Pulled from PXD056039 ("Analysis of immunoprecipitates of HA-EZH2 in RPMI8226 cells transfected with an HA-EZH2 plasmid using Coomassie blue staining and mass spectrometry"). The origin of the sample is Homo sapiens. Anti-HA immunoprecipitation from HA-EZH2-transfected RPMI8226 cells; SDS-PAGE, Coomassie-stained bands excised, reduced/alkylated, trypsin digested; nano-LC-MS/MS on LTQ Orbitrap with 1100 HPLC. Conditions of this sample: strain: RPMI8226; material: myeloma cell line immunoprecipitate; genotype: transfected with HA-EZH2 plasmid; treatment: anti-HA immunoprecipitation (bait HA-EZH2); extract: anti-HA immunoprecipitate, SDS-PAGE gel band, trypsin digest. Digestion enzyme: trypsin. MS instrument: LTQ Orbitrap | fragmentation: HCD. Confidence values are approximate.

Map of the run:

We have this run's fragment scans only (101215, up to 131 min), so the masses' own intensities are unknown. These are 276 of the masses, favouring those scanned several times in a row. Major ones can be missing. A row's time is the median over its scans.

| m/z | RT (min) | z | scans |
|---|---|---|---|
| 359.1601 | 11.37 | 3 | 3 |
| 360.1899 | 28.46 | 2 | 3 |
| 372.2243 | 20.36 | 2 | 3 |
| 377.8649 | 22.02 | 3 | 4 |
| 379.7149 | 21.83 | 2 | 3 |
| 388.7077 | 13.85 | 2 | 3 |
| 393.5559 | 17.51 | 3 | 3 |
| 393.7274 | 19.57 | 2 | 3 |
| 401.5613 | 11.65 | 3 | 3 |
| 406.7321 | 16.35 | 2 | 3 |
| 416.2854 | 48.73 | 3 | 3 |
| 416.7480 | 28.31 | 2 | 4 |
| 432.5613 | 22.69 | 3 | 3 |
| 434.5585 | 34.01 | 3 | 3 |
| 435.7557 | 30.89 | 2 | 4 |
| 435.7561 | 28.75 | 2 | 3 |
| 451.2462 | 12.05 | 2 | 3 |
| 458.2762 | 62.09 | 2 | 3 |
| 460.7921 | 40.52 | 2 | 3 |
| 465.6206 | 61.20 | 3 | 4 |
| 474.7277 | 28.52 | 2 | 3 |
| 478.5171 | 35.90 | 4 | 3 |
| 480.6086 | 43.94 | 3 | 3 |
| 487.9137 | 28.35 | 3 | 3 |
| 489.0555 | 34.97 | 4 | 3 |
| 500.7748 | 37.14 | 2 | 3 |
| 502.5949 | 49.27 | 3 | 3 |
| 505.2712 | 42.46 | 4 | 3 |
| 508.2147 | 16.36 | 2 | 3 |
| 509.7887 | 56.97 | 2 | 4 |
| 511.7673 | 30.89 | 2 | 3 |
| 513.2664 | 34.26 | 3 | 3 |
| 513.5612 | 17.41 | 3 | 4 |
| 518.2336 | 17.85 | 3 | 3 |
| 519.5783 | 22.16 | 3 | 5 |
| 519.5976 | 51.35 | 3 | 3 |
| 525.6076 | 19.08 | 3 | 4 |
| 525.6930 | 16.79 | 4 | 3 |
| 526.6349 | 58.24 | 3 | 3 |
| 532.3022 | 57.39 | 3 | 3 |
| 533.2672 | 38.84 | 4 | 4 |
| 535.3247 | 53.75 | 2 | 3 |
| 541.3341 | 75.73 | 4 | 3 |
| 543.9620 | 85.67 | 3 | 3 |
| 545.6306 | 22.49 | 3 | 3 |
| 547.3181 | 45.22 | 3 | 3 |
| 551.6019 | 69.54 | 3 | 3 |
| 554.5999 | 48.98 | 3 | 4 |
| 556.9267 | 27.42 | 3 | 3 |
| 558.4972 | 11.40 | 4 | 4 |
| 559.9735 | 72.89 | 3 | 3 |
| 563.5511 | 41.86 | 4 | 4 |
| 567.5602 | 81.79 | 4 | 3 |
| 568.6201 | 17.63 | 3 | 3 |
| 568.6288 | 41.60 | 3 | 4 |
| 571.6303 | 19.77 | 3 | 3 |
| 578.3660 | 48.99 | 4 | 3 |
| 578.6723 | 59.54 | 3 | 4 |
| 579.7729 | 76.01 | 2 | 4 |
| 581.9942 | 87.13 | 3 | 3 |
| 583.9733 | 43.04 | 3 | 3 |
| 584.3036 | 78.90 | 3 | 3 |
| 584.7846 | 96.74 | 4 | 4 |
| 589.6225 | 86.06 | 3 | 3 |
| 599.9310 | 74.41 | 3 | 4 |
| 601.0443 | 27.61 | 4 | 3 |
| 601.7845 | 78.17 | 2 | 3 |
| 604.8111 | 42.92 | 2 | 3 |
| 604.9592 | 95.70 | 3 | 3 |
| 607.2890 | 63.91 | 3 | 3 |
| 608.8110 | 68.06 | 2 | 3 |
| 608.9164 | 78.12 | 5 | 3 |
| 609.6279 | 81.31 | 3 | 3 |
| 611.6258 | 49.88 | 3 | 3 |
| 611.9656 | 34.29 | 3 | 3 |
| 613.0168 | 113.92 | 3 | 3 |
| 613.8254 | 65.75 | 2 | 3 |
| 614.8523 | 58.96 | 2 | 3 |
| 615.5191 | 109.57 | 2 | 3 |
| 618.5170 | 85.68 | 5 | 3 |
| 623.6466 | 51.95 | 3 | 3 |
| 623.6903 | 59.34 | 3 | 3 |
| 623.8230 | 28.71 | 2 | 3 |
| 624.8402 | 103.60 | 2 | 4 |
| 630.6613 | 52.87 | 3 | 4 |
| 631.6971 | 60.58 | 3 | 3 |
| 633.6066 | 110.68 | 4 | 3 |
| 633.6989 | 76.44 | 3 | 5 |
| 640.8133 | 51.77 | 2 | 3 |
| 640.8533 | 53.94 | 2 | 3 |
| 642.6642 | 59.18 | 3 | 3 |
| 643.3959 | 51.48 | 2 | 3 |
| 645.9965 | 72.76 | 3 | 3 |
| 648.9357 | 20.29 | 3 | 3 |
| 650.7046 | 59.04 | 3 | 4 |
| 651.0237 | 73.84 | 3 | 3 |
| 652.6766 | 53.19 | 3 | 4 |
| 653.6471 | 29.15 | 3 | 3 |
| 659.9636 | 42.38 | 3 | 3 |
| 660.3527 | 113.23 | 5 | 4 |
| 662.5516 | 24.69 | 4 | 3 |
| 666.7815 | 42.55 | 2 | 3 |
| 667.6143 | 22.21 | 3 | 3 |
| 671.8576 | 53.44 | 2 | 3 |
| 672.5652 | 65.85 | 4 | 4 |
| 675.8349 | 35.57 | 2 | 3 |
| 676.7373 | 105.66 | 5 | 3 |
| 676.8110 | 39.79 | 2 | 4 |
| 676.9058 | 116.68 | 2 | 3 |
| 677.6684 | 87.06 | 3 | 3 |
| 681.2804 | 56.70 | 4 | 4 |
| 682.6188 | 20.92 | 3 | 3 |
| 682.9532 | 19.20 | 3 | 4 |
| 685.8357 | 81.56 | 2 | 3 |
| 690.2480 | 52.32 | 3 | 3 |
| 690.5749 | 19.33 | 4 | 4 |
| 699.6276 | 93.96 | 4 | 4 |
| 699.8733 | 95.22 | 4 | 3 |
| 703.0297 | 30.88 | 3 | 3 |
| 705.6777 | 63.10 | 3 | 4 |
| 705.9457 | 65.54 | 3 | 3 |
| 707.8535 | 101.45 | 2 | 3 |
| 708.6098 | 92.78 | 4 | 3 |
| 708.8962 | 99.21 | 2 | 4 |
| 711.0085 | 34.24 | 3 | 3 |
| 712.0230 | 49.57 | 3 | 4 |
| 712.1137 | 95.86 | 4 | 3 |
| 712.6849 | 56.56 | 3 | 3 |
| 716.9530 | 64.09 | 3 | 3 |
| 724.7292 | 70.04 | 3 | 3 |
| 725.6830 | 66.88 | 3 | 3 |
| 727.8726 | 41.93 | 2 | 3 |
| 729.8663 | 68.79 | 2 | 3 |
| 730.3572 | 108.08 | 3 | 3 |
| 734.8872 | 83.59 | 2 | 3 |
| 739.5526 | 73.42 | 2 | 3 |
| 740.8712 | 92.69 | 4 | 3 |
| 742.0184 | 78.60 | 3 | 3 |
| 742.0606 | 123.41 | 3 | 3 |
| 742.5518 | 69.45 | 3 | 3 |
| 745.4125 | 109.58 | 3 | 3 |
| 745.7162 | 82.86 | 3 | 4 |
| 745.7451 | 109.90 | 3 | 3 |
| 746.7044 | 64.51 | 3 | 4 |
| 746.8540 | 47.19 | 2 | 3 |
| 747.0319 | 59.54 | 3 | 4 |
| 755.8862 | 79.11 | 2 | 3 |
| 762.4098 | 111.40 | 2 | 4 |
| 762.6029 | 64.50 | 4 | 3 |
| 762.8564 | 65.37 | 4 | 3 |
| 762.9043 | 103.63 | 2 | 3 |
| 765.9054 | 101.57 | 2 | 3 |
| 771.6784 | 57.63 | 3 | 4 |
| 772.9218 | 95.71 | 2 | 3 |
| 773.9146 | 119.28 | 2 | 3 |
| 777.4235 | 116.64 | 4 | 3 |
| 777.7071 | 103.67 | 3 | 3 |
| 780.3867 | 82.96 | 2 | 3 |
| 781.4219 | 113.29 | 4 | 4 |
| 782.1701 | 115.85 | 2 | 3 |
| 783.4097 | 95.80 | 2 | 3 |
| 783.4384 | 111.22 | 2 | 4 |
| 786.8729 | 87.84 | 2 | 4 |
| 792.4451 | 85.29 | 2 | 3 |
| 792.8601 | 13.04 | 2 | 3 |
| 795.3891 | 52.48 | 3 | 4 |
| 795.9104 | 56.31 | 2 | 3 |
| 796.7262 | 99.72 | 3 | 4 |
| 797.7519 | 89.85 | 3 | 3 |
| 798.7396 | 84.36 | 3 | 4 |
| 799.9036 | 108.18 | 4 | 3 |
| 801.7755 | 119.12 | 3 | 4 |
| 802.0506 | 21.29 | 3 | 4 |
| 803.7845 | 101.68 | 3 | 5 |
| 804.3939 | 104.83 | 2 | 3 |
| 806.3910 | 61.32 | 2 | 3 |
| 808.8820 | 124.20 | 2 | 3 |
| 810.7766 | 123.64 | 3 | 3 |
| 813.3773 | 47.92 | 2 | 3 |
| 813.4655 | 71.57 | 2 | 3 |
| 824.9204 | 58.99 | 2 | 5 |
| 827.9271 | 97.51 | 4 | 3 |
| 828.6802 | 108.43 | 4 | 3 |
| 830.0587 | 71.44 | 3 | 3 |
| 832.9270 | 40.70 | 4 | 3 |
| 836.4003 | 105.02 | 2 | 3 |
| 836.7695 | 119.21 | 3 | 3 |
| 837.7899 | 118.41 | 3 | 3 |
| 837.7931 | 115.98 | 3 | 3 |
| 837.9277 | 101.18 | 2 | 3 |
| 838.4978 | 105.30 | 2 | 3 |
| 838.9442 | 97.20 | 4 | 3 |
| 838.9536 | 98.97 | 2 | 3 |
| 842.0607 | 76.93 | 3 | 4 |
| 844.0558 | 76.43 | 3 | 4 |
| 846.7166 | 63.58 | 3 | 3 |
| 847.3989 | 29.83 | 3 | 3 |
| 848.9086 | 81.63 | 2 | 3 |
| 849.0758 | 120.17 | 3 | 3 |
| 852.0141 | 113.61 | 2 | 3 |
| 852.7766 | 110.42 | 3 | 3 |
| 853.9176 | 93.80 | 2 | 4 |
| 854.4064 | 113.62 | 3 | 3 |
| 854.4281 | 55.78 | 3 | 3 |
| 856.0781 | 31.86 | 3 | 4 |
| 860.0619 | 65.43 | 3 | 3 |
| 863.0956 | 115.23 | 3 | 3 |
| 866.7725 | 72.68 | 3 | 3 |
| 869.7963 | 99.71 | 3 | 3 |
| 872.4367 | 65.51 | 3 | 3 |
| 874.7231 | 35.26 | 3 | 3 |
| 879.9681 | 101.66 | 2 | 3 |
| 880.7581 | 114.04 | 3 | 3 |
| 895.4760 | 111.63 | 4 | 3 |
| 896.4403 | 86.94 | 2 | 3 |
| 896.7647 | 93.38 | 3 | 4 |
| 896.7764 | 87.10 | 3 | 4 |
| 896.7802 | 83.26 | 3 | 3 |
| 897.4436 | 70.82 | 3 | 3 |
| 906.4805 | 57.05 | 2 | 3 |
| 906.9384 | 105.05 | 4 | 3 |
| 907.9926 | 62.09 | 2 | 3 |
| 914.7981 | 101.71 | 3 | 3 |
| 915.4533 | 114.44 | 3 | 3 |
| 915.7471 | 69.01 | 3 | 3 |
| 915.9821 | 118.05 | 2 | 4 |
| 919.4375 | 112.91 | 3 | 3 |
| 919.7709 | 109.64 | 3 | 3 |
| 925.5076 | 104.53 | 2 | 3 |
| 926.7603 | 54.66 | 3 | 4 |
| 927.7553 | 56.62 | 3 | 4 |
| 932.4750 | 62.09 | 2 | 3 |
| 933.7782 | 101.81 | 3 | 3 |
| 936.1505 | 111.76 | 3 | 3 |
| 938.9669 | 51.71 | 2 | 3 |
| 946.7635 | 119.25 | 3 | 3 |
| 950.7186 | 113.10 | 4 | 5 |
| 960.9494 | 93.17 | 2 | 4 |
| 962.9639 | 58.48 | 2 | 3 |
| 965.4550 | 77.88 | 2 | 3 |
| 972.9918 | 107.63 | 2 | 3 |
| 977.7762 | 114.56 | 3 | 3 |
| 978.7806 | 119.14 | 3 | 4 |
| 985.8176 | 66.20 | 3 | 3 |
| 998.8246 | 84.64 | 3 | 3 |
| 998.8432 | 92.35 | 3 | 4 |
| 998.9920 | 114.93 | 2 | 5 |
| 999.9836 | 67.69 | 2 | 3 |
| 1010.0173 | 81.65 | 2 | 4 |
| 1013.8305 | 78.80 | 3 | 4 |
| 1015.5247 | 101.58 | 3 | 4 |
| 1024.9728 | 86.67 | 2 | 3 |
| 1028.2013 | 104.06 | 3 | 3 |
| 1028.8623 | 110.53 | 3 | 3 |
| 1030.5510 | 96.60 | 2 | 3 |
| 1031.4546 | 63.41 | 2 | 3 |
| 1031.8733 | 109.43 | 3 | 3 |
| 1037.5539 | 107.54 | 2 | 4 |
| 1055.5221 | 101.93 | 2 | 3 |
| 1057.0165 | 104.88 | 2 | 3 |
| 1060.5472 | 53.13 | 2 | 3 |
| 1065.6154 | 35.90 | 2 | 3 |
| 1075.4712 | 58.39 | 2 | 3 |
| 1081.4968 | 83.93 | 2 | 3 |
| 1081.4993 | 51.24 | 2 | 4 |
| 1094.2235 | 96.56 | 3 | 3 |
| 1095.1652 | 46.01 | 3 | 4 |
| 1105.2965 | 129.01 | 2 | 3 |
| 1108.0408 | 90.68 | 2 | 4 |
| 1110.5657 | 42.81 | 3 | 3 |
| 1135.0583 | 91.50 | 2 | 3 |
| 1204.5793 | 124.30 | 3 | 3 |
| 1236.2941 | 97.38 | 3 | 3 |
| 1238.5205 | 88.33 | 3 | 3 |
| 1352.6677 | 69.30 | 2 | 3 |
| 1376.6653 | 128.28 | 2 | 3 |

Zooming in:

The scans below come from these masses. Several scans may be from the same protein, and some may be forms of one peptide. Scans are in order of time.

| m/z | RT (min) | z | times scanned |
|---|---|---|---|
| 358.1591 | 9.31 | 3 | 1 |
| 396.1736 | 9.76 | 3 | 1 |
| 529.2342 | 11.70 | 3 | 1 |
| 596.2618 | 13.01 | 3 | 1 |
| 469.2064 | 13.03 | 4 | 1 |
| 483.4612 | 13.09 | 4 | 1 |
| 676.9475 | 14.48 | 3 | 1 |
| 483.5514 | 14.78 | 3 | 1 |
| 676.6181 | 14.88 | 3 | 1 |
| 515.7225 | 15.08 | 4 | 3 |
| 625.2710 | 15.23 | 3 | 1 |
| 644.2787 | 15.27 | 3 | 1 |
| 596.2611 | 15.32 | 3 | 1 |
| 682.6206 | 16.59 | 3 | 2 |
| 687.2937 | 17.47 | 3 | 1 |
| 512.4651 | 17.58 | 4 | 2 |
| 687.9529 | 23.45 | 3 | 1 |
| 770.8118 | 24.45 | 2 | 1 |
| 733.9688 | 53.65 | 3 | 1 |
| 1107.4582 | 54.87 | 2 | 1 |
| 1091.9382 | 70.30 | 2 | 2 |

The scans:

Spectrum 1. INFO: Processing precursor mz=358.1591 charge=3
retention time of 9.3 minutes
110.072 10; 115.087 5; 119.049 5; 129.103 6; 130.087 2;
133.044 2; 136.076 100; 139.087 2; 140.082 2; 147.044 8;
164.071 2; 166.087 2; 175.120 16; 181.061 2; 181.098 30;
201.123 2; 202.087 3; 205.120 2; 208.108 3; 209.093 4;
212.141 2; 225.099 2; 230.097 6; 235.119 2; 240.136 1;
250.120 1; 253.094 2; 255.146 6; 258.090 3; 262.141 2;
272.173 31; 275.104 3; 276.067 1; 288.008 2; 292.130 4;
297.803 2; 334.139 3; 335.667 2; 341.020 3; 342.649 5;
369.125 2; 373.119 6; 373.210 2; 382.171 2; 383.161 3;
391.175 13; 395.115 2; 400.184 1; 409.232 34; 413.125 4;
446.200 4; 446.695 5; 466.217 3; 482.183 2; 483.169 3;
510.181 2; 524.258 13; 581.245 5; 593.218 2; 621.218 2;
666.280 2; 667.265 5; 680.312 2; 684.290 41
What it could be:
1. YQPC(cam)DHPR (prob. 99%)
From: Histone-lysine N-methyltransferase EZH2 (EZH2, Q15910)
Assigned peaks:
mz,ion
110.072,imm(H)
133.044,imm(C(cam))
136.076,imm(Y)
175.120,y1
205.120,y3(2+)
225.099,internal DH-CO
230.097,internal PC(cam)-CO
235.119,internal HP
253.094,internal DH
255.146,y2-NH3
258.090,internal PC(cam)
272.173,y2
275.104,b2-NH3
276.067,internal C(cam)D
292.130,b2
334.139,y5-NH3(2+)
342.649,y5(2+)
373.119,internal PC(cam)D
382.171,y6-H2O(2+)
391.175,y6(2+)
409.232,y3
413.125,internal C(cam)DH
446.200,y7-H2O(2+)
446.695,y7-NH3(2+)
510.181,internal PC(cam)DH
524.258,y4
666.280,y5-H2O
667.265,y5-NH3
684.290,y5

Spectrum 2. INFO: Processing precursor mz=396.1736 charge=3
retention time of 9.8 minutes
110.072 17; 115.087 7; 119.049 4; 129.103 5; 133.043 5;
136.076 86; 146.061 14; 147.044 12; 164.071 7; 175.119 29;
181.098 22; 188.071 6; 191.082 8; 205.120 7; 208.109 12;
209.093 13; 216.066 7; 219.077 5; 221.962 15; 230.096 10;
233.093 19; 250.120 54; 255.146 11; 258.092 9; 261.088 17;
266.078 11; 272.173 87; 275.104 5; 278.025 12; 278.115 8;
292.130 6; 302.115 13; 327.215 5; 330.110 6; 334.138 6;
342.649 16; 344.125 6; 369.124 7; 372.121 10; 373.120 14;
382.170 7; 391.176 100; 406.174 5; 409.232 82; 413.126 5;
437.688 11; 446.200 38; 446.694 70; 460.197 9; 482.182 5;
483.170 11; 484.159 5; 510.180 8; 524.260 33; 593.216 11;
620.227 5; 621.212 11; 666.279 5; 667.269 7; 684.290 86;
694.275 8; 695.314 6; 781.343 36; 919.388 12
Compared with scan 1, the neutral mass is about 114.04 Da heavier. Recurring here: scan 1's y1, y2, y3, y3(2+), y4, y5, y5(2+) and y6(2+). Shifted by that mass: that scan's b2 to 406.174 (b3 here).
What it could be:
1. NYQPC(cam)DHPR (prob. 99%)
From: Histone-lysine N-methyltransferase EZH2 (EZH2, Q15910)
Assigned peaks:
mz,ion
110.072,imm(H)
133.043,imm(C(cam))
136.076,imm(Y)
175.119,y1
205.120,y3(2+)
230.096,internal PC(cam)-CO
250.120,a2
255.146,y2-NH3
258.092,internal PC(cam)
261.088,b2-NH3
272.173,y2
278.115,b2
292.130,internal YQ
334.138,y5-NH3(2+)
342.649,y5(2+)
373.120,internal PC(cam)D
382.170,y6-H2O(2+)
391.176,y6(2+)
406.174,b3
409.232,y3
413.126,internal C(cam)DH
446.200,y7-H2O(2+)
446.694,y7-NH3(2+)
510.180,internal PC(cam)DH
524.260,y4
666.279,y5-H2O
667.269,y5-NH3
684.290,y5
781.343,y6

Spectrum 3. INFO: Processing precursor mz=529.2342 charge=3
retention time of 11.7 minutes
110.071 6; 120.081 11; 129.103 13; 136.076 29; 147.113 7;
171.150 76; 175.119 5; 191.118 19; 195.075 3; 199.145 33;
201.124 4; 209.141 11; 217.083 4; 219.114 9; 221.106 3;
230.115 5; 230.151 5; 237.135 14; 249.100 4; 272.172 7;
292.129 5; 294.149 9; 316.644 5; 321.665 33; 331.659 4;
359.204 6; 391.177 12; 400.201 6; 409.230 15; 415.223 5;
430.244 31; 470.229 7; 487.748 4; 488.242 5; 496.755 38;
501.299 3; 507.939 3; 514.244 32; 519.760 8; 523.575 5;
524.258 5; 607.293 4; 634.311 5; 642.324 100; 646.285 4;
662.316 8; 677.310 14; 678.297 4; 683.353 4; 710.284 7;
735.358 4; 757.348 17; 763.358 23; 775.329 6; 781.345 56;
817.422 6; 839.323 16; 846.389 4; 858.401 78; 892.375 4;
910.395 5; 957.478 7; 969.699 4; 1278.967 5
Relative to scan 2, the neutral mass is about 399.18 Da heavier. Shared peaks include scan 2's y1, y2, y3, y4, y6 and y6(2+). Moved by the same mass: scan 2's b2 to 677.310 (b5 here).
What it could be:
1. HVYNYQPC(cam)DHPR (prob. 90%)
From: Histone-lysine N-methyltransferase EZH2 (EZH2, Q15910)
Assigned peaks:
mz,ion
110.071,imm(H)
136.076,imm(Y)
175.119,y1
209.141,a2
237.135,b2
272.172,y2
391.177,y6(2+)
400.201,b3
409.230,y3
514.244,b4
524.258,y4
677.310,b5
781.345,y6
892.375,y7-NH3

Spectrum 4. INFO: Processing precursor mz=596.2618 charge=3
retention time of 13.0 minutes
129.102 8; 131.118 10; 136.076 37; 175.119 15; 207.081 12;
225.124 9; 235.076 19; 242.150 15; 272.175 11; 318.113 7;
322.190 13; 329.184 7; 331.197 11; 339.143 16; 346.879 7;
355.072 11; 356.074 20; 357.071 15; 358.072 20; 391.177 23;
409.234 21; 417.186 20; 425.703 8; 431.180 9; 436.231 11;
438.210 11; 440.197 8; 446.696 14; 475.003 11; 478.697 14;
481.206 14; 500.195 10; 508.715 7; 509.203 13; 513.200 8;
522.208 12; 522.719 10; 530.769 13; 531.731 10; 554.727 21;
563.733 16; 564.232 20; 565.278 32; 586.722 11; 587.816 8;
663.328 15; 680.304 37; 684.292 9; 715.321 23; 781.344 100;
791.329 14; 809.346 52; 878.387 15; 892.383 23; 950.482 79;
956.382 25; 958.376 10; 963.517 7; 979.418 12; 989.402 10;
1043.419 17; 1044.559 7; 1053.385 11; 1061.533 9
Compared with scan 3, the neutral mass is about 201.08 Da heavier. Recurring here: scan 3's y1, y2, y3, y6 and y6(2+). Moved by the same mass: scan 3's b2 to 438.210 (b4 here), b4 to 715.321 (b6 here), b5 to 878.387 (b7 here).
What it could be:
1. SNHVYNYQPC(cam)DHPR (prob. 99%)
From: Histone-lysine N-methyltransferase EZH2 (EZH2, Q15910)
Assigned peaks:
mz,ion
136.076,imm(Y)
175.119,y1
272.175,y2
339.143,b3
391.177,y6(2+)
409.234,y3
431.180,b7-NH3(2+)
438.210,b4
446.696,y7-NH3(2+)
684.292,y5
715.321,b6
781.344,y6
878.387,b7
892.383,y7-NH3

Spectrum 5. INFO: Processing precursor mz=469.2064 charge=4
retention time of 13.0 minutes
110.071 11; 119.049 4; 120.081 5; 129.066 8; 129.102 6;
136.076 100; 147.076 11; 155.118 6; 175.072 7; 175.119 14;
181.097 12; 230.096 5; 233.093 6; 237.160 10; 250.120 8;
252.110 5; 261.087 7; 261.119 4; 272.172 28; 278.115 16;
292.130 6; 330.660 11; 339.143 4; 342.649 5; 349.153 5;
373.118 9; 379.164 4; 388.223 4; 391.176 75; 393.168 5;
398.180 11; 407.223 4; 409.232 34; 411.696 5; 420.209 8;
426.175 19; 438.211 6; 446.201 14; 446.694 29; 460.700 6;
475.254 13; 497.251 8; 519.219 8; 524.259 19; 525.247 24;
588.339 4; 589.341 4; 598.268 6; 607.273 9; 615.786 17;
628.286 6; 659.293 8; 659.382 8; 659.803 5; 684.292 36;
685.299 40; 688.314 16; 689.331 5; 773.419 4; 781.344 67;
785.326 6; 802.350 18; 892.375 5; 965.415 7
Against scan 4, the neutral mass is about 87.03 Da heavier. Shared peaks include scan 4's y1, y2, y3, y5, y6 and y6(2+). Shifted by that mass: scan 4's b3 to 426.175 (b4 here), b4 to 525.247 (b5 here), b6 to 802.350 (b7 here), b7 to 965.415 (b8 here).
What it could be:
1. SSNHVYNYQPC(cam)DHPR (prob. 99%)
From: Histone-lysine N-methyltransferase EZH2 (EZH2, Q15910)
Assigned peaks:
mz,ion
110.071,imm(H)
136.076,imm(Y)
147.076,a2
175.072,b2
175.119,y1
250.120,internal YN-CO
252.110,internal NH
261.119,y6(3+)
272.172,y2
278.115,internal YN
292.130,internal YQ
339.143,internal SNH
342.649,y5(2+)
373.118,internal PC(cam)D
391.176,y6(2+)
393.168,b7-NH3(2+)
398.180,a4
409.232,y3
426.175,b4
438.211,internal SNHV
446.201,y7-H2O(2+)
446.694,y7-NH3(2+)
497.251,a5
524.259,y4
525.247,b5
684.292,y5
688.314,b6
781.344,y6
785.326,b7-NH3
802.350,b7
892.375,y7-NH3
965.415,b8

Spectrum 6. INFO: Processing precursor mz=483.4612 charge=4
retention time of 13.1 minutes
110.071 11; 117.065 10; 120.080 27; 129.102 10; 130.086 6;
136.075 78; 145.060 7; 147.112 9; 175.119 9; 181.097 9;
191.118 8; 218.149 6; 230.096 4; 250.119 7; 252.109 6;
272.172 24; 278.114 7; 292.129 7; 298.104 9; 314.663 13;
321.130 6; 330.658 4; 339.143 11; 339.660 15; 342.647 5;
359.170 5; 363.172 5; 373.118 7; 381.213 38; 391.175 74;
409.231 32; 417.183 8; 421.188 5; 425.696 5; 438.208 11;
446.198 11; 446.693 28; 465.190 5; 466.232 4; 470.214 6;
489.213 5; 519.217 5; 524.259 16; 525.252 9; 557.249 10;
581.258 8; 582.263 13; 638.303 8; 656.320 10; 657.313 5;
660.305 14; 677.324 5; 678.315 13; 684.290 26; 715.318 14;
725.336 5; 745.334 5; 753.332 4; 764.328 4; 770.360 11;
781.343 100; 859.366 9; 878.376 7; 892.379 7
Compared with scan 5, this peptide measures about 57.02 Da heavier. Shared peaks include scan 5's y1, y2, y3, y4, y5, y5(2+), y6 and y6(2+). Moved by the same mass: that scan's b5 to 582.263 (b6 here), b6 to 745.334 (b7 here), b7 to 859.366 (b8 here).
What it could be:
1. GSSNHVYNYQPC(cam)DHPR (prob. 99%)
From: Histone-lysine N-methyltransferase EZH2 (EZH2, Q15910)
Assigned peaks:
mz,ion
110.071,imm(H)
117.065,a2
136.075,imm(Y)
145.060,b2
175.119,y1
250.119,internal YN-CO
252.109,internal NH
272.172,y2
278.114,internal YN
292.129,internal YQ
321.130,internal SNH-H2O
339.143,internal SNH
342.647,y5(2+)
373.118,internal PC(cam)D
391.175,y6(2+)
409.231,y3
421.188,b8-H2O(2+)
438.208,internal SNHV
446.198,y7-H2O(2+)
446.693,y7-NH3(2+)
465.190,b5-H2O
524.259,y4
582.263,b6
684.290,y5
745.334,b7
781.343,y6
859.366,b8
892.379,y7-NH3

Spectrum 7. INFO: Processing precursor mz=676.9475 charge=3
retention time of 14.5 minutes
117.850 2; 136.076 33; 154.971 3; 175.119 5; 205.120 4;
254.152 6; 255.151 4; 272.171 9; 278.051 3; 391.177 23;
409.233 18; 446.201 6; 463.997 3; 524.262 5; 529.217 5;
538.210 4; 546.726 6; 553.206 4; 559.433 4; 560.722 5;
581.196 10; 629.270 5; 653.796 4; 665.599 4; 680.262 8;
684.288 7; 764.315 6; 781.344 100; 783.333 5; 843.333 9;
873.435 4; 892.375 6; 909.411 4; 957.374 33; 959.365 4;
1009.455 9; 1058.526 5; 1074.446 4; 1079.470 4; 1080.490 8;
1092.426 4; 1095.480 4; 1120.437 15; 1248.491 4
Relative to scan 6, the neutral mass is about 98.00 Da heavier. The peaks in common include that scan's y1, y2, y3, y4, y5, y6 and y6(2+). Moved by the same mass: scan 6's b6 to 680.262 (b7 here), b7 to 843.333 (b8 here), b8 to 957.374 (b9 here).
What it could be:
1. DGSSN(-nh3)HVYNYQPC(cam)DHPR (prob. 65%)
From: Histone-lysine N-methyltransferase EZH2 (EZH2, Q15910), if the peptide is right
Assigned peaks:
mz,ion
136.076,imm(Y)
175.119,y1
205.120,y3(2+)
272.171,y2
391.177,y6(2+)
409.233,y3
446.201,y7-H2O(2+)
524.262,y4
553.206,a6
560.722,b10(2+)
581.196,b6
680.262,b7
684.288,y5
764.315,y6-NH3
781.344,y6
843.333,b8
892.375,y7-NH3
909.411,y7
957.374,b9
1120.437,b10
1248.491,b11

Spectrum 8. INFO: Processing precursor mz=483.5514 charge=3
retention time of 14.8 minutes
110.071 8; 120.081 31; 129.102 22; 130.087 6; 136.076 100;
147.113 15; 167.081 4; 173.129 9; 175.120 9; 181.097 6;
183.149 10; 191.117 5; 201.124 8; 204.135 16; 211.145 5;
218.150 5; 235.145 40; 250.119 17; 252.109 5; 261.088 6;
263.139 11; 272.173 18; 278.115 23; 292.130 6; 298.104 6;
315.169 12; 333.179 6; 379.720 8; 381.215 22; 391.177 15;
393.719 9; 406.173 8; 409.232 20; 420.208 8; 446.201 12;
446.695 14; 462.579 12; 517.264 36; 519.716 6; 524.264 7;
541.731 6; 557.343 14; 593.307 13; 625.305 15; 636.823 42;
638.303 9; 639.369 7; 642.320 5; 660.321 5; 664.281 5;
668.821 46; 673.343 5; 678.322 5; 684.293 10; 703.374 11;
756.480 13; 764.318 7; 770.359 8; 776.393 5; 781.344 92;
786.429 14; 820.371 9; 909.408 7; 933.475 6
Against scan 3, this peptide measures about 137.05 Da lighter. The peaks in common include that scan's y1, y2, y3, y4, y6 and y6(2+).
What it could be:
1. VYNYQPC(cam)DHPR (prob. 99%)
From: Histone-lysine N-methyltransferase EZH2 (EZH2, Q15910)
Assigned peaks:
mz,ion
110.071,imm(H)
136.076,imm(Y)
175.120,y1
235.145,a2
263.139,b2
272.173,y2
391.177,y6(2+)
406.173,internal NYQ
409.232,y3
446.201,y7-H2O(2+)
446.695,y7-NH3(2+)
524.264,y4
684.293,y5
764.318,y6-NH3
781.344,y6
909.408,y7

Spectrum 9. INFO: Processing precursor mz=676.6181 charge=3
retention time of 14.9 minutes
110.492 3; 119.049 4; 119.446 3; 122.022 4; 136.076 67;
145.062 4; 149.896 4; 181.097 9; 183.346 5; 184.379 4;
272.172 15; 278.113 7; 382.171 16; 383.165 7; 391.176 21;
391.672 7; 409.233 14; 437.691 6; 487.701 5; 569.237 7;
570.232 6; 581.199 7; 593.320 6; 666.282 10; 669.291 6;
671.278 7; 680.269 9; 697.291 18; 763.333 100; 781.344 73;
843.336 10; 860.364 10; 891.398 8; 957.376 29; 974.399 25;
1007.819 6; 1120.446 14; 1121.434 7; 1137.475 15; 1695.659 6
What it could be: no confident match

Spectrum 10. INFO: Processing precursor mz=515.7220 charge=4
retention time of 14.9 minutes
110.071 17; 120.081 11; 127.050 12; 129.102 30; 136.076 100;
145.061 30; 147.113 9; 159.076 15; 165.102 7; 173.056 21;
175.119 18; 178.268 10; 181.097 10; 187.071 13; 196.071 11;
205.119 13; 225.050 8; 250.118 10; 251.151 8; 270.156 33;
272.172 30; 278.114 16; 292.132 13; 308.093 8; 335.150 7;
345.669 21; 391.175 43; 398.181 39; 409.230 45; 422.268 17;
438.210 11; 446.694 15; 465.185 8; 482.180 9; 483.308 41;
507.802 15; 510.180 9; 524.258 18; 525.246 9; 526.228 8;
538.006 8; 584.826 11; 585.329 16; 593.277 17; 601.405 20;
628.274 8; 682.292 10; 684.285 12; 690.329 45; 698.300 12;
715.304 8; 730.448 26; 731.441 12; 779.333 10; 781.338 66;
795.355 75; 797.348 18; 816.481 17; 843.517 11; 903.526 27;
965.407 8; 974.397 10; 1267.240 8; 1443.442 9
Compared with scan 6, the neutral mass is about 129.04 Da heavier. The peaks in common include scan 6's y1, y2, y3 and y4.
What it could be:
1. DGSSNHVYNYQPC(pam)DHPR (prob. 90%)
From: Histone-lysine N-methyltransferase EZH2 (EZH2, Q15910)
Assigned peaks:
mz,ion
110.071,imm(H)
136.076,imm(Y)
145.061,a2
173.056,b2
175.119,y1
205.119,y3(2+)
272.172,y2
398.181,y6(2+)
409.230,y3
438.210,internal SNHV
524.258,y4
682.292,y10(2+)
698.300,y5
795.355,y6
974.397,b9

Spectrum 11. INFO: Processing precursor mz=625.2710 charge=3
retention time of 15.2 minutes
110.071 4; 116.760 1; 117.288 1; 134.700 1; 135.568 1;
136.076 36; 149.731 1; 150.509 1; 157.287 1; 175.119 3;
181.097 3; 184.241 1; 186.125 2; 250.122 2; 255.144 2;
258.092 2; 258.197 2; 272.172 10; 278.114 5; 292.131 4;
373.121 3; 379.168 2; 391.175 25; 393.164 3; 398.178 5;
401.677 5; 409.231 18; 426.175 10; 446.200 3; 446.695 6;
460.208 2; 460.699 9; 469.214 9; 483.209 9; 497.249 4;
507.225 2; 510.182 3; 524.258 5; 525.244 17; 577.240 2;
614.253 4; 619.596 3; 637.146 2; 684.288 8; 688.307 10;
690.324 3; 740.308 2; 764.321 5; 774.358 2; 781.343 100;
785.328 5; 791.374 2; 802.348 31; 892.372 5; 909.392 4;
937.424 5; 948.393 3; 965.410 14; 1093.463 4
The same neutral mass as scan 5, at another charge, but 2 min later. Recurring here: scan 5's b8, y1, y2, y3, y4, y5, y6 and y6(2+).
What it could be:
1. SSNHVYNYQPC(cam)DHPR (prob. 99%)
From: Histone-lysine N-methyltransferase EZH2 (EZH2, Q15910)
Assigned peaks:
mz,ion
110.071,imm(H)
136.076,imm(Y)
175.119,y1
255.144,y2-NH3
258.092,internal PC(cam)
272.172,y2
278.114,internal YN
292.131,internal YQ
373.121,internal PC(cam)D
391.175,y6(2+)
393.164,b7-NH3(2+)
398.178,a4
401.677,b7(2+)
409.231,y3
426.175,b4
446.200,y7-H2O(2+)
446.695,y7-NH3(2+)
483.209,b8(2+)
497.249,a5
507.225,b5-H2O
524.258,y4
525.244,b5
619.596,precursor-NH3(3+)
684.288,y5
688.307,b6
764.321,y6-NH3
774.358,a7
781.343,y6
785.328,b7-NH3
802.348,b7
892.372,y7-NH3
909.392,y7
948.393,b8-NH3
965.410,b8
1093.463,b9

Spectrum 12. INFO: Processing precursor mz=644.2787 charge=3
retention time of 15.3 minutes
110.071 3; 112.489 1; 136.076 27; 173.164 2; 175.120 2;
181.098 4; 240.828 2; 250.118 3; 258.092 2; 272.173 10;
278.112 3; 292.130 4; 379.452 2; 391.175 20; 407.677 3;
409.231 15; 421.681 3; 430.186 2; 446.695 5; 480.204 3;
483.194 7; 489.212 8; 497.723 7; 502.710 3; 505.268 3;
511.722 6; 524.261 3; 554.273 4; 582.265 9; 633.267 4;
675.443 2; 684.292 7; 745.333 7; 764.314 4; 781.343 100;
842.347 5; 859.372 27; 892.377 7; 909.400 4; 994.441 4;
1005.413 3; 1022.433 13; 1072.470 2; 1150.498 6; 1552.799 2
Same neutral mass as scan 6, in a different charge state, but 2 min later. Shared peaks include scan 6's b8, y1, y2, y3, y4, y5, y6 and y6(2+).
What it could be:
1. GSSNHVYNYQPC(cam)DHPR (prob. 99%)
From: Histone-lysine N-methyltransferase EZH2 (EZH2, Q15910)
Assigned peaks:
mz,ion
110.071,imm(H)
136.076,imm(Y)
175.120,y1
258.092,internal PC(cam)
272.173,y2
292.130,internal YQ
391.175,y6(2+)
409.231,y3
421.681,b8-NH3(2+)
430.186,b8(2+)
446.695,y7-NH3(2+)
483.194,b5
502.710,b9-H2O(2+)
511.722,b9(2+)
524.261,y4
554.273,a6
582.265,b6
684.292,y5
745.333,b7
764.314,y6-NH3
781.343,y6
842.347,b8-NH3
859.372,b8
892.377,y7-NH3
909.400,y7
994.441,a9
1005.413,b9-NH3
1022.433,b9
1072.470,y8
1150.498,b10

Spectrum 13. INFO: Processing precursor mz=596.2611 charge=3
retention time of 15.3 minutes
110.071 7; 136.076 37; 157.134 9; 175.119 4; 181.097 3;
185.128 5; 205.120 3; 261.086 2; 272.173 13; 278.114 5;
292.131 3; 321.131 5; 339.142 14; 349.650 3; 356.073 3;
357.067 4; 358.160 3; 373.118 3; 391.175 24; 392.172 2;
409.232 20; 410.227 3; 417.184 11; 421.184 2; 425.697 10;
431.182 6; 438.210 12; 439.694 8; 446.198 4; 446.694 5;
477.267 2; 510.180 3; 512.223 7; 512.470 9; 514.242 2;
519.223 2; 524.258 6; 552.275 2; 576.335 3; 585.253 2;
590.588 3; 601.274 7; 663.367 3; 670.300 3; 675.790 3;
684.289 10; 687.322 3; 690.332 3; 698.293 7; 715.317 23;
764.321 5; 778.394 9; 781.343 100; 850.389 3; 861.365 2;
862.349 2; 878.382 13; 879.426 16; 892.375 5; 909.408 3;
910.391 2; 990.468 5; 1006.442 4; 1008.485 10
The same precursor as scan 4, but 2 min later. Recurring here: that scan's b6, b7, y1, y2, y3, y5, y6 and y6(2+).
What it could be:
1. SNHVYNYQPC(cam)DHPR (prob. 99%)
From: Histone-lysine N-methyltransferase EZH2 (EZH2, Q15910)
Assigned peaks:
mz,ion
110.071,imm(H)
136.076,imm(Y)
175.119,y1
205.120,y3(2+)
272.173,y2
278.114,internal YN
292.131,internal YQ
321.131,b3-H2O
339.142,b3
349.650,b6-NH3(2+)
358.160,b6(2+)
373.118,internal PC(cam)D
391.175,y6(2+)
409.232,y3
421.184,b4-NH3
431.182,b7-NH3(2+)
438.210,b4
439.694,b7(2+)
446.198,y7-H2O(2+)
446.694,y7-NH3(2+)
510.180,internal PC(cam)DH
514.242,internal NHVY
524.258,y4
590.588,precursor-NH3(3+)
601.274,b5
684.289,y5
687.322,a6
698.293,b6-NH3
715.317,b6
764.321,y6-NH3
781.343,y6
850.389,a7
878.382,b7
892.375,y7-NH3
909.408,y7
1006.442,b8

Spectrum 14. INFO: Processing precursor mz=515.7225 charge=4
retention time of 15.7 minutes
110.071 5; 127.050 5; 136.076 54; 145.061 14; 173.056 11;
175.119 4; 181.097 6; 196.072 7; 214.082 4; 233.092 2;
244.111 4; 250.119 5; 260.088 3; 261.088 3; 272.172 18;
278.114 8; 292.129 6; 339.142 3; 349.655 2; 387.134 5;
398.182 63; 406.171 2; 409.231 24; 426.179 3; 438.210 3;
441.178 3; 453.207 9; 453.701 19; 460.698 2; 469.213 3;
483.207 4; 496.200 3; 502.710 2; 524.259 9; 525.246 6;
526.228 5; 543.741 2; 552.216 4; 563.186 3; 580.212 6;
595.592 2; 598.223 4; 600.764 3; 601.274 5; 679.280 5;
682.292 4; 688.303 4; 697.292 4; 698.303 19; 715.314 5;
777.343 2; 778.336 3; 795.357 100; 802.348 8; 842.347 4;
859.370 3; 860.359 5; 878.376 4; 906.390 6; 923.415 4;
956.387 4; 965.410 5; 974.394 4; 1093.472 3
The same precursor as scan 10. Shared peaks include scan 10's y1, y2, y3, y4, y5, y6, y6(2+) and y10(2+).
What it could be:
1. DGSSNHVYNYQPC(pam)DHPR (prob. 90%)
From: Histone-lysine N-methyltransferase EZH2 (EZH2, Q15910)
Assigned peaks:
mz,ion
110.071,imm(H)
136.076,imm(Y)
145.061,a2
173.056,b2
175.119,y1
250.119,internal YN-CO
260.088,b3
272.172,y2
278.114,internal YN
292.129,internal YQ
339.142,internal SNH
349.655,y5(2+)
387.134,internal PC(pam)D
398.182,y6(2+)
406.171,internal NYQ
409.231,y3
438.210,internal SNHV
441.178,internal YNY
453.207,y7-H2O(2+)
453.701,y7-NH3(2+)
524.259,y4
543.741,y8(2+)
580.212,b6-H2O
598.223,b6
600.764,y9(2+)
679.280,b7-H2O
682.292,y10(2+)
697.292,b7
698.303,y5
777.343,y6-H2O
778.336,y6-NH3
795.357,y6
842.347,b8-H2O
860.359,b8
906.390,y7-NH3
923.415,y7
956.387,b9-H2O
974.394,b9

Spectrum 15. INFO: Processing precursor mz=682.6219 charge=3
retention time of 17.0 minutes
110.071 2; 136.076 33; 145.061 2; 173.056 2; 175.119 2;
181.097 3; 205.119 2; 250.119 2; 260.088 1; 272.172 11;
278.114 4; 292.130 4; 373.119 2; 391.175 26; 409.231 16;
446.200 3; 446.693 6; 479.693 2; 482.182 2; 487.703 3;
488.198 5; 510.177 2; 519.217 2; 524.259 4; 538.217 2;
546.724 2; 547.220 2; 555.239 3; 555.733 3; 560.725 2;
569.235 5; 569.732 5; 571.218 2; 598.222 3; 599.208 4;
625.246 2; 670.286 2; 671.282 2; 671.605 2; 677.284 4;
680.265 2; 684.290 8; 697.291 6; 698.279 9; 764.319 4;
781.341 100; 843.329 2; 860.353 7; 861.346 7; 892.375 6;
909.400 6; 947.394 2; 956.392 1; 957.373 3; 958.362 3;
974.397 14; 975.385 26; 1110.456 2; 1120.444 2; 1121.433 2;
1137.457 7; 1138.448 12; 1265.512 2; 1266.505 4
Against scan 10, the neutral mass is about 14.02 Da lighter. Shared peaks include that scan's b2, b9, y1, y2, y3, y3(2+) and y4. Shifted by that mass, divided by the ion's charge: that scan's y5 to 684.290, y6 to 781.341, y6(2+) to 391.175.
What it could be:
1. DGSSNHVYNYQPC(cam)DHPR (prob. 99%)
From: Histone-lysine N-methyltransferase EZH2 (EZH2, Q15910)
Assigned peaks:
mz,ion
110.071,imm(H)
136.076,imm(Y)
145.061,a2
173.056,b2
175.119,y1
205.119,y3(2+)
250.119,internal YN-CO
260.088,b3
272.172,y2
278.114,internal YN
292.130,internal YQ
373.119,internal PC(cam)D
391.175,y6(2+)
409.231,y3
446.200,y7-H2O(2+)
446.693,y7-NH3(2+)
487.703,b9(2+)
510.177,internal PC(cam)DH
524.259,y4
560.725,b10-NH3(2+)
569.235,b10(2+)
569.732,b10(2+)+i
598.222,b6
680.265,b7-NH3
684.290,y5
697.291,b7
764.319,y6-NH3
781.341,y6
843.329,b8-NH3
860.353,b8
892.375,y7-NH3
909.400,y7
956.392,b9-H2O
957.373,b9-NH3
974.397,b9
1120.444,b10-NH3
1137.457,b10
1265.512,b11

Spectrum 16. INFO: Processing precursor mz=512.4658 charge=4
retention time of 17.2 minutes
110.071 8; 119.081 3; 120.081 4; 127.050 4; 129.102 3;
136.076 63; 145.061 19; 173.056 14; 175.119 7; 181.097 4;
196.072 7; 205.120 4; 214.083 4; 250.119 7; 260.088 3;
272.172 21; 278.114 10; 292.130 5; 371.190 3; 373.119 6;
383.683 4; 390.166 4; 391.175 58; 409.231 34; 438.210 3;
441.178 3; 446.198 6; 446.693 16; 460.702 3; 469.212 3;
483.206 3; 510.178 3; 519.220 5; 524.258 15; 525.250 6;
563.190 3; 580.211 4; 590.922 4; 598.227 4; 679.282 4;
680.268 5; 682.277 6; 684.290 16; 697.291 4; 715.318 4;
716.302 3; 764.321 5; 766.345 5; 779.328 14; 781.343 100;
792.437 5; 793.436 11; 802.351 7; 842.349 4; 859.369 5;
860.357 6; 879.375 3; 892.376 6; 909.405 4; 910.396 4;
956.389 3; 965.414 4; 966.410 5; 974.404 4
What it could be:
1. DGSSNHVYNYQPC(cam)DHPR picked at isotope +1 (prob. 35%)
2. DGSSNHVYN(deam)YQPC(cam)DHPR (prob. 25%)
3. DGSSNHVYNYQ(deam)PC(cam)DHPR (prob. 25%)
From: Histone-lysine N-methyltransferase EZH2 (EZH2, Q15910)
Assigned peaks, assuming the first:
mz,ion
110.071,imm(H)
136.076,imm(Y)
145.061,a2
173.056,b2
175.119,y1
205.120,y3(2+)
250.119,internal YN-CO
260.088,b3
272.172,y2
278.114,internal YN
292.130,internal YQ
373.119,internal PC(cam)D
391.175,y6(2+)
409.231,y3
438.210,internal SNHV
441.178,internal YNY
446.198,y7-H2O(2+)
446.693,y7-NH3(2+)
510.178,internal PC(cam)DH
524.258,y4
580.211,b6-H2O
598.227,b6
679.282,b7-H2O
680.268,b7-NH3
684.290,y5
697.291,b7
764.321,y6-NH3
781.343,y6
842.349,b8-H2O
860.357,b8
892.376,y7-NH3
909.405,y7
956.389,b9-H2O
974.404,b9

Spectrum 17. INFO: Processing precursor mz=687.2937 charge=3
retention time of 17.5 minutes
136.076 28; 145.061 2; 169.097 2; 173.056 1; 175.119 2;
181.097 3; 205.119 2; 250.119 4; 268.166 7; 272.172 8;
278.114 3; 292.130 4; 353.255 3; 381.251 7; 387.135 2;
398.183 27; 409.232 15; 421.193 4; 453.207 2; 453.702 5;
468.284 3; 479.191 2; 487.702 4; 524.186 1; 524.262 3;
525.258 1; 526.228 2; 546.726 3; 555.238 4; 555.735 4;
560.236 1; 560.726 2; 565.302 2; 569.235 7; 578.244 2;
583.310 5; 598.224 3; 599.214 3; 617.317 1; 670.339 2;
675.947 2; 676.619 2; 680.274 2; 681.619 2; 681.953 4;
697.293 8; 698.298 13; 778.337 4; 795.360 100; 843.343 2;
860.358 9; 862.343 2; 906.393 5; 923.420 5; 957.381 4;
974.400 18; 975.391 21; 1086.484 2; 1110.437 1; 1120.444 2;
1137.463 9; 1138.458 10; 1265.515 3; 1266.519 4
Same neutral mass as scan 10, in a different charge state, but 3 min later. The peaks in common include scan 10's b9, y1, y2, y3, y3(2+), y4, y6 and y6(2+).
What it could be:
1. DGSSNHVYNYQPC(pam)DHPR (prob. 75%)
From: Histone-lysine N-methyltransferase EZH2 (EZH2, Q15910), if the peptide is right
Assigned peaks:
mz,ion
136.076,imm(Y)
145.061,a2
173.056,b2
175.119,y1
205.119,y3(2+)
250.119,internal YN-CO
272.172,y2
278.114,internal YN
292.130,internal YQ
387.135,internal PC(pam)D
398.183,y6(2+)
409.232,y3
453.207,y7-H2O(2+)
453.702,y7-NH3(2+)
479.191,b9-NH3(2+)
487.702,b9(2+)
524.262,y4
560.726,b10-NH3(2+)
569.235,b10(2+)
598.224,b6
681.619,precursor-NH3(3+)
681.953,precursor-NH3(3+)+i
697.293,b7
778.337,y6-NH3
795.360,y6
860.358,b8
906.393,y7-NH3
923.420,y7
957.381,b9-NH3
974.400,b9
1086.484,y8
1120.444,b10-NH3
1137.463,b10
1138.458,b10+i
1265.515,b11
1266.519,b11+i

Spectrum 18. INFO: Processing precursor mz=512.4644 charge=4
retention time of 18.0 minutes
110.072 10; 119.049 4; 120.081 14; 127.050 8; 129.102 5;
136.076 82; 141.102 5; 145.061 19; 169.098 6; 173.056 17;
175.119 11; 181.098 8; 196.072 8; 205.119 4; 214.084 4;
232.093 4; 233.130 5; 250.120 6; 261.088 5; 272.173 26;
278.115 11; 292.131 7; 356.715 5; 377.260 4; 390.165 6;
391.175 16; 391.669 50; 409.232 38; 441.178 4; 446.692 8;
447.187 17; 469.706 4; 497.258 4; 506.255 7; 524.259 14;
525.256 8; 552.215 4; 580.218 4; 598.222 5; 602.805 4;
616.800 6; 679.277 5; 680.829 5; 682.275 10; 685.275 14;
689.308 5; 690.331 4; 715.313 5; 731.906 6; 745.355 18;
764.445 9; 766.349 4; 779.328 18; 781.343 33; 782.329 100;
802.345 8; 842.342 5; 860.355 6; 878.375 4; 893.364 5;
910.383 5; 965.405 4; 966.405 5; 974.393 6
Against scan 15, the neutral mass is about 0.98 Da heavier. Shared peaks include scan 15's b9, y1, y2, y3, y3(2+), y4, y6 and y6(2+). Shifted by that mass: that scan's y7 to 910.383.
What it could be:
1. DGSSNHVYNYQ(deam)PC(cam)DHPR (prob. 75%)
2. DGSSNHVYN(deam)YQPC(cam)DHPR (prob. 5%)
The fragments leave the site open.
From: Histone-lysine N-methyltransferase EZH2 (EZH2, Q15910)
Assigned peaks, assuming the first:
mz,ion
110.072,imm(H)
136.076,imm(Y)
145.061,a2
173.056,b2
175.119,y1
205.119,y3(2+)
232.093,a3
250.120,internal YN-CO
272.173,y2
278.115,internal YN
390.165,internal YQ(deam)P
391.175,y6(2+)
409.232,y3
441.178,internal YNY
446.692,y7-H2O(2+)
447.187,y7-NH3(2+)
524.259,y4
580.218,b6-H2O
598.222,b6
679.277,b7-H2O
781.343,y6
842.342,b8-H2O
860.355,b8
893.364,y7-NH3
910.383,y7
966.405,y16(2+)
974.393,b9

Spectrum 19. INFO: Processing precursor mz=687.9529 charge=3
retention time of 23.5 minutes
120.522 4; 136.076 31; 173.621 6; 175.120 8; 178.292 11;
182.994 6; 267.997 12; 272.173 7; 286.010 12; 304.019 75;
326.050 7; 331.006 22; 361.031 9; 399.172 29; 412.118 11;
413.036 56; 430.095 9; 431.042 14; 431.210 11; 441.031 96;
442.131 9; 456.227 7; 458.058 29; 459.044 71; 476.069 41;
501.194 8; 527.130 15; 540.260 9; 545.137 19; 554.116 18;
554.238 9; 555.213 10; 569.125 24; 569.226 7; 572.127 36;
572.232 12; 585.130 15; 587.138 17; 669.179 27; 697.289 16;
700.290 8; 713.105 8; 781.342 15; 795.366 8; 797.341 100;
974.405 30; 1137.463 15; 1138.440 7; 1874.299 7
Against scan 15, the neutral mass is about 15.99 Da heavier. Shared peaks include that scan's b7, b9, b10, b10(2+), y1 and y2. Shifted by that mass, divided by the ion's charge: scan 15's y4 to 540.260, y5 to 700.290, y6 to 797.341, y6(2+) to 399.172.
What it could be:
1. DGSSNHVYNYQPC(cam)DH(ox)PR (prob. 70%)
From: Histone-lysine N-methyltransferase EZH2 (EZH2, Q15910), if the peptide is right
Assigned peaks:
mz,ion
136.076,imm(Y)
175.120,y1
272.173,y2
399.172,y6(2+)
540.260,y4
569.226,b10(2+)
697.289,b7
700.290,y5
797.341,y6
974.405,b9
1137.463,b10

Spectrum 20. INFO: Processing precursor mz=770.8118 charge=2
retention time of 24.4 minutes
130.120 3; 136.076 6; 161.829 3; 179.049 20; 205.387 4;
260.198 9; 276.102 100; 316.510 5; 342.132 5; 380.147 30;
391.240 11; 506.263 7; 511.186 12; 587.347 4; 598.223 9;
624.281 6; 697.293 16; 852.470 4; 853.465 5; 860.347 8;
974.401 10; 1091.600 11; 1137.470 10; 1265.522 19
Against scan 15, the neutral mass is about 505.23 Da lighter. Recurring here: that scan's b6, b7, b9, b10 and b11. Shifted by that mass: scan 15's y5 to 179.049 (y1 here), y6 to 276.102 (y2 here).
What it could be:
1. DGSSNHVYNYQPC(cam) (prob. 99%)
From: Histone-lysine N-methyltransferase EZH2 (EZH2, Q15910)
Assigned peaks:
mz,ion
136.076,imm(Y)
179.049,y1
276.102,y2
598.223,b6
697.293,b7
974.401,b9
1137.470,b10
1265.522,b11

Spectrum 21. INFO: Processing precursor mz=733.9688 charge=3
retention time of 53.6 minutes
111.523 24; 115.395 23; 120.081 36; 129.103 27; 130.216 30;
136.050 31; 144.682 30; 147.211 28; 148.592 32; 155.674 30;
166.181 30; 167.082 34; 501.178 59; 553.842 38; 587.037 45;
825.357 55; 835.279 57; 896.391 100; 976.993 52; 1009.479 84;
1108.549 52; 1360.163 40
What it could be:
1. QPC(cam)DSSC(cam)PC(cam)VIAQNFC(cam)EK (prob. 90%)
From: Histone-lysine N-methyltransferase EZH2 (EZH2, Q15910)
Assigned peaks:
mz,ion
120.081,imm(F)
129.103,y1-H2O
501.178,b4
825.357,y6
835.279,b7
896.391,y7
1009.479,y8
1108.549,y9

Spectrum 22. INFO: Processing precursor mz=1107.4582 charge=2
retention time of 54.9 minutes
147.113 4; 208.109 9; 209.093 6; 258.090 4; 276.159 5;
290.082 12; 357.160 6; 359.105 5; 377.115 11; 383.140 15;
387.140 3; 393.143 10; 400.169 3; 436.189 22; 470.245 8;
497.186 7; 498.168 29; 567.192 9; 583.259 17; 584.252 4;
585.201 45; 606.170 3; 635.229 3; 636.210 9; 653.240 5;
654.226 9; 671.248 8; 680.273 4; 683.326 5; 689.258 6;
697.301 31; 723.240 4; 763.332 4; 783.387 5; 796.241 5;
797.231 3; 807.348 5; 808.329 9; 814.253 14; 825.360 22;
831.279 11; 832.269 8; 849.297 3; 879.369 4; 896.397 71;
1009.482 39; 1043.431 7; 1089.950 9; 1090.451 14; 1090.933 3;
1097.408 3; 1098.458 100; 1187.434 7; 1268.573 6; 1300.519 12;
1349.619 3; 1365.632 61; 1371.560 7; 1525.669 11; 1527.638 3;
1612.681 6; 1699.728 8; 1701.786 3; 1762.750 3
Compared with scan 21, this peptide measures about 14.02 Da heavier. The peaks in common include that scan's y6, y7 and y8. Shifted by that mass: scan 21's b7 to 849.297.
What it could be:
1. QPC(pam)DSSC(cam)PC(cam)VIAQNFC(cam)EK (prob. 75%)
From: Histone-lysine N-methyltransferase EZH2 (EZH2, Q15910), if the peptide is right
Assigned peaks:
mz,ion
147.113,y1
208.109,b2-H2O
209.093,b2-NH3
258.090,internal C(cam)P
276.159,y2
290.082,internal C(pam)D
357.160,internal PC(cam)V
359.105,internal C(pam)DS-H2O
377.115,internal C(pam)DS
383.140,b3-NH3
400.169,b3
436.189,y3
470.245,internal PC(cam)VI
497.186,b4-H2O
498.168,b4-NH3
583.259,y4
585.201,b5-NH3
671.248,b6-H2O
680.273,y5-NH3
683.326,y11(2+)
689.258,b6
697.301,y5
763.332,y12(2+)
807.348,y6-H2O
808.329,y6-NH3
825.360,y6
831.279,b7-H2O
832.269,b7-NH3
849.297,b7
879.369,y7-NH3
896.397,y7
1009.482,y8
1043.431,y17(2+)
1098.458,precursor-H2O(2+)
1187.434,b10-H2O
1268.573,y10
1300.519,b11-H2O
1365.632,y11
1371.560,b12-H2O
1525.669,y12
1612.681,y13
1699.728,y14

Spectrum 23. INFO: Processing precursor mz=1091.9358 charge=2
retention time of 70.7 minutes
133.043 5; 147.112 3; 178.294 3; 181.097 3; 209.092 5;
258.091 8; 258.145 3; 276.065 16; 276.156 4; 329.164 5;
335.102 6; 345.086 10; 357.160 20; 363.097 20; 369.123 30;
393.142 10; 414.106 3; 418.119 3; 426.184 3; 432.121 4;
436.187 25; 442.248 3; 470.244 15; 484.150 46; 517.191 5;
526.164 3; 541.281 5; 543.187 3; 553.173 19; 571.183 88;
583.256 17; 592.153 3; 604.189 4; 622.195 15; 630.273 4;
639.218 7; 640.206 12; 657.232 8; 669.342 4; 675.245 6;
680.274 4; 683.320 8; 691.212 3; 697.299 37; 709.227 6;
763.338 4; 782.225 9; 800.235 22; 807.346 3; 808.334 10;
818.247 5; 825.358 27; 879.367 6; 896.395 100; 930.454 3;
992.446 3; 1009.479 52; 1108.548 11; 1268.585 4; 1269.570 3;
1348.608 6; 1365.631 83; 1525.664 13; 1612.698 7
Against scan 21, this peptide measures about 17.03 Da lighter. The peaks in common include that scan's y6, y7, y8 and y9. Moved by the same mass: that scan's b4 to 484.150, b7 to 818.247.
What it could be:
1. (pyro)-QPC(cam)DSSC(cam)PC(cam)VIAQNFC(cam)EK (prob. 99%)
From: Histone-lysine N-methyltransferase EZH2 (EZH2, Q15910)
Assigned peaks:
mz,ion
133.043,imm(C(cam))
147.112,y1
181.097,a2
209.092,b2
258.091,internal PC(cam)
258.145,y2-H2O
276.065,internal C(cam)D
276.156,y2
335.102,internal SSC(cam)
345.086,internal C(cam)DS-H2O
357.160,internal PC(cam)V
363.097,internal C(cam)DS
369.123,b3
436.187,y3
470.244,internal PC(cam)VI
484.150,b4
517.191,internal C(cam)PC(cam)V
541.281,internal PC(cam)VIA
543.187,a5
553.173,b5-H2O
571.183,b5
583.256,y4
640.206,b6-H2O
669.342,internal PC(cam)VIAQ
680.274,y5-NH3
683.320,y11(2+)
697.299,y5
763.338,y12(2+)
800.235,b7-H2O
807.346,y6-H2O
808.334,y6-NH3
818.247,b7
825.358,y6
879.367,y7-NH3
896.395,y7
992.446,y8-NH3
1009.479,y8
1108.548,y9
1268.585,y10
1348.608,y11-NH3
1365.631,y11
1525.664,y12
1612.698,y13

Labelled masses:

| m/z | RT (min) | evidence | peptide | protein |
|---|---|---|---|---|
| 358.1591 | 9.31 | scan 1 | YQPC(cam)DHPR | EZH2 |
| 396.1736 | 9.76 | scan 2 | NYQPC(cam)DHPR | EZH2 |
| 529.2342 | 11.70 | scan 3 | HVYNYQPC(cam)DHPR | EZH2 |
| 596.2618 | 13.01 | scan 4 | SNHVYNYQPC(cam)DHPR | EZH2 |
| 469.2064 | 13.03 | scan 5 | SSNHVYNYQPC(cam)DHPR | EZH2 |
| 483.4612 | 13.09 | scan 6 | GSSNHVYNYQPC(cam)DHPR | EZH2 |
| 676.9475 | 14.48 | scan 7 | DGSSN(-nh3)HVYNYQPC(cam)DHPR (uncertain) | EZH2, if the peptide is right |
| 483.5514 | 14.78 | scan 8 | VYNYQPC(cam)DHPR | EZH2 |
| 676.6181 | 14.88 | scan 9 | unlabelled | - |
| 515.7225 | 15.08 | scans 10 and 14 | DGSSNHVYNYQPC(pam)DHPR | EZH2 |
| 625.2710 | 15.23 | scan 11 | SSNHVYNYQPC(cam)DHPR | EZH2 |
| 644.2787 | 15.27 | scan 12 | GSSNHVYNYQPC(cam)DHPR | EZH2 |
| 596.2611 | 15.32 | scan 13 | SNHVYNYQPC(cam)DHPR | EZH2 |
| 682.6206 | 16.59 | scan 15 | DGSSNHVYNYQPC(cam)DHPR | EZH2 |
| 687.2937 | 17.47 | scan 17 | DGSSNHVYNYQPC(pam)DHPR (uncertain) | EZH2, if the peptide is right |
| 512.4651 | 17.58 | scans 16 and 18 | DGSSNHVYNYQ(deam)PC(cam)DHPR (site uncertain) | EZH2 |
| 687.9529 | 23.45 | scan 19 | DGSSNHVYNYQPC(cam)DH(ox)PR (uncertain) | EZH2, if the peptide is right |
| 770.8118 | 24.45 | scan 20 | DGSSNHVYNYQPC(cam) | EZH2 |
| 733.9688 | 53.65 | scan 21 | QPC(cam)DSSC(cam)PC(cam)VIAQNFC(cam)EK | EZH2 |
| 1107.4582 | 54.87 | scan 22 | QPC(pam)DSSC(cam)PC(cam)VIAQNFC(cam)EK (uncertain) | EZH2, if the peptide is right |
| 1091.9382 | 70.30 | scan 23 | (pyro)-QPC(cam)DSSC(cam)PC(cam)VIAQNFC(cam)EK | EZH2 |

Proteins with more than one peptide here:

- Scans 1, 2, 3, 4, 5, 6, 8, 10, 11, 12, 13, 14, 15, 16, 18, 20, 21 and 23: 10 peptides of Histone-lysine N-methyltransferase EZH2 (EZH2, Q15910). These scans cover residues 511-545 of its 746 residues. Scans 7, 17, 19 and 22 may belong here too.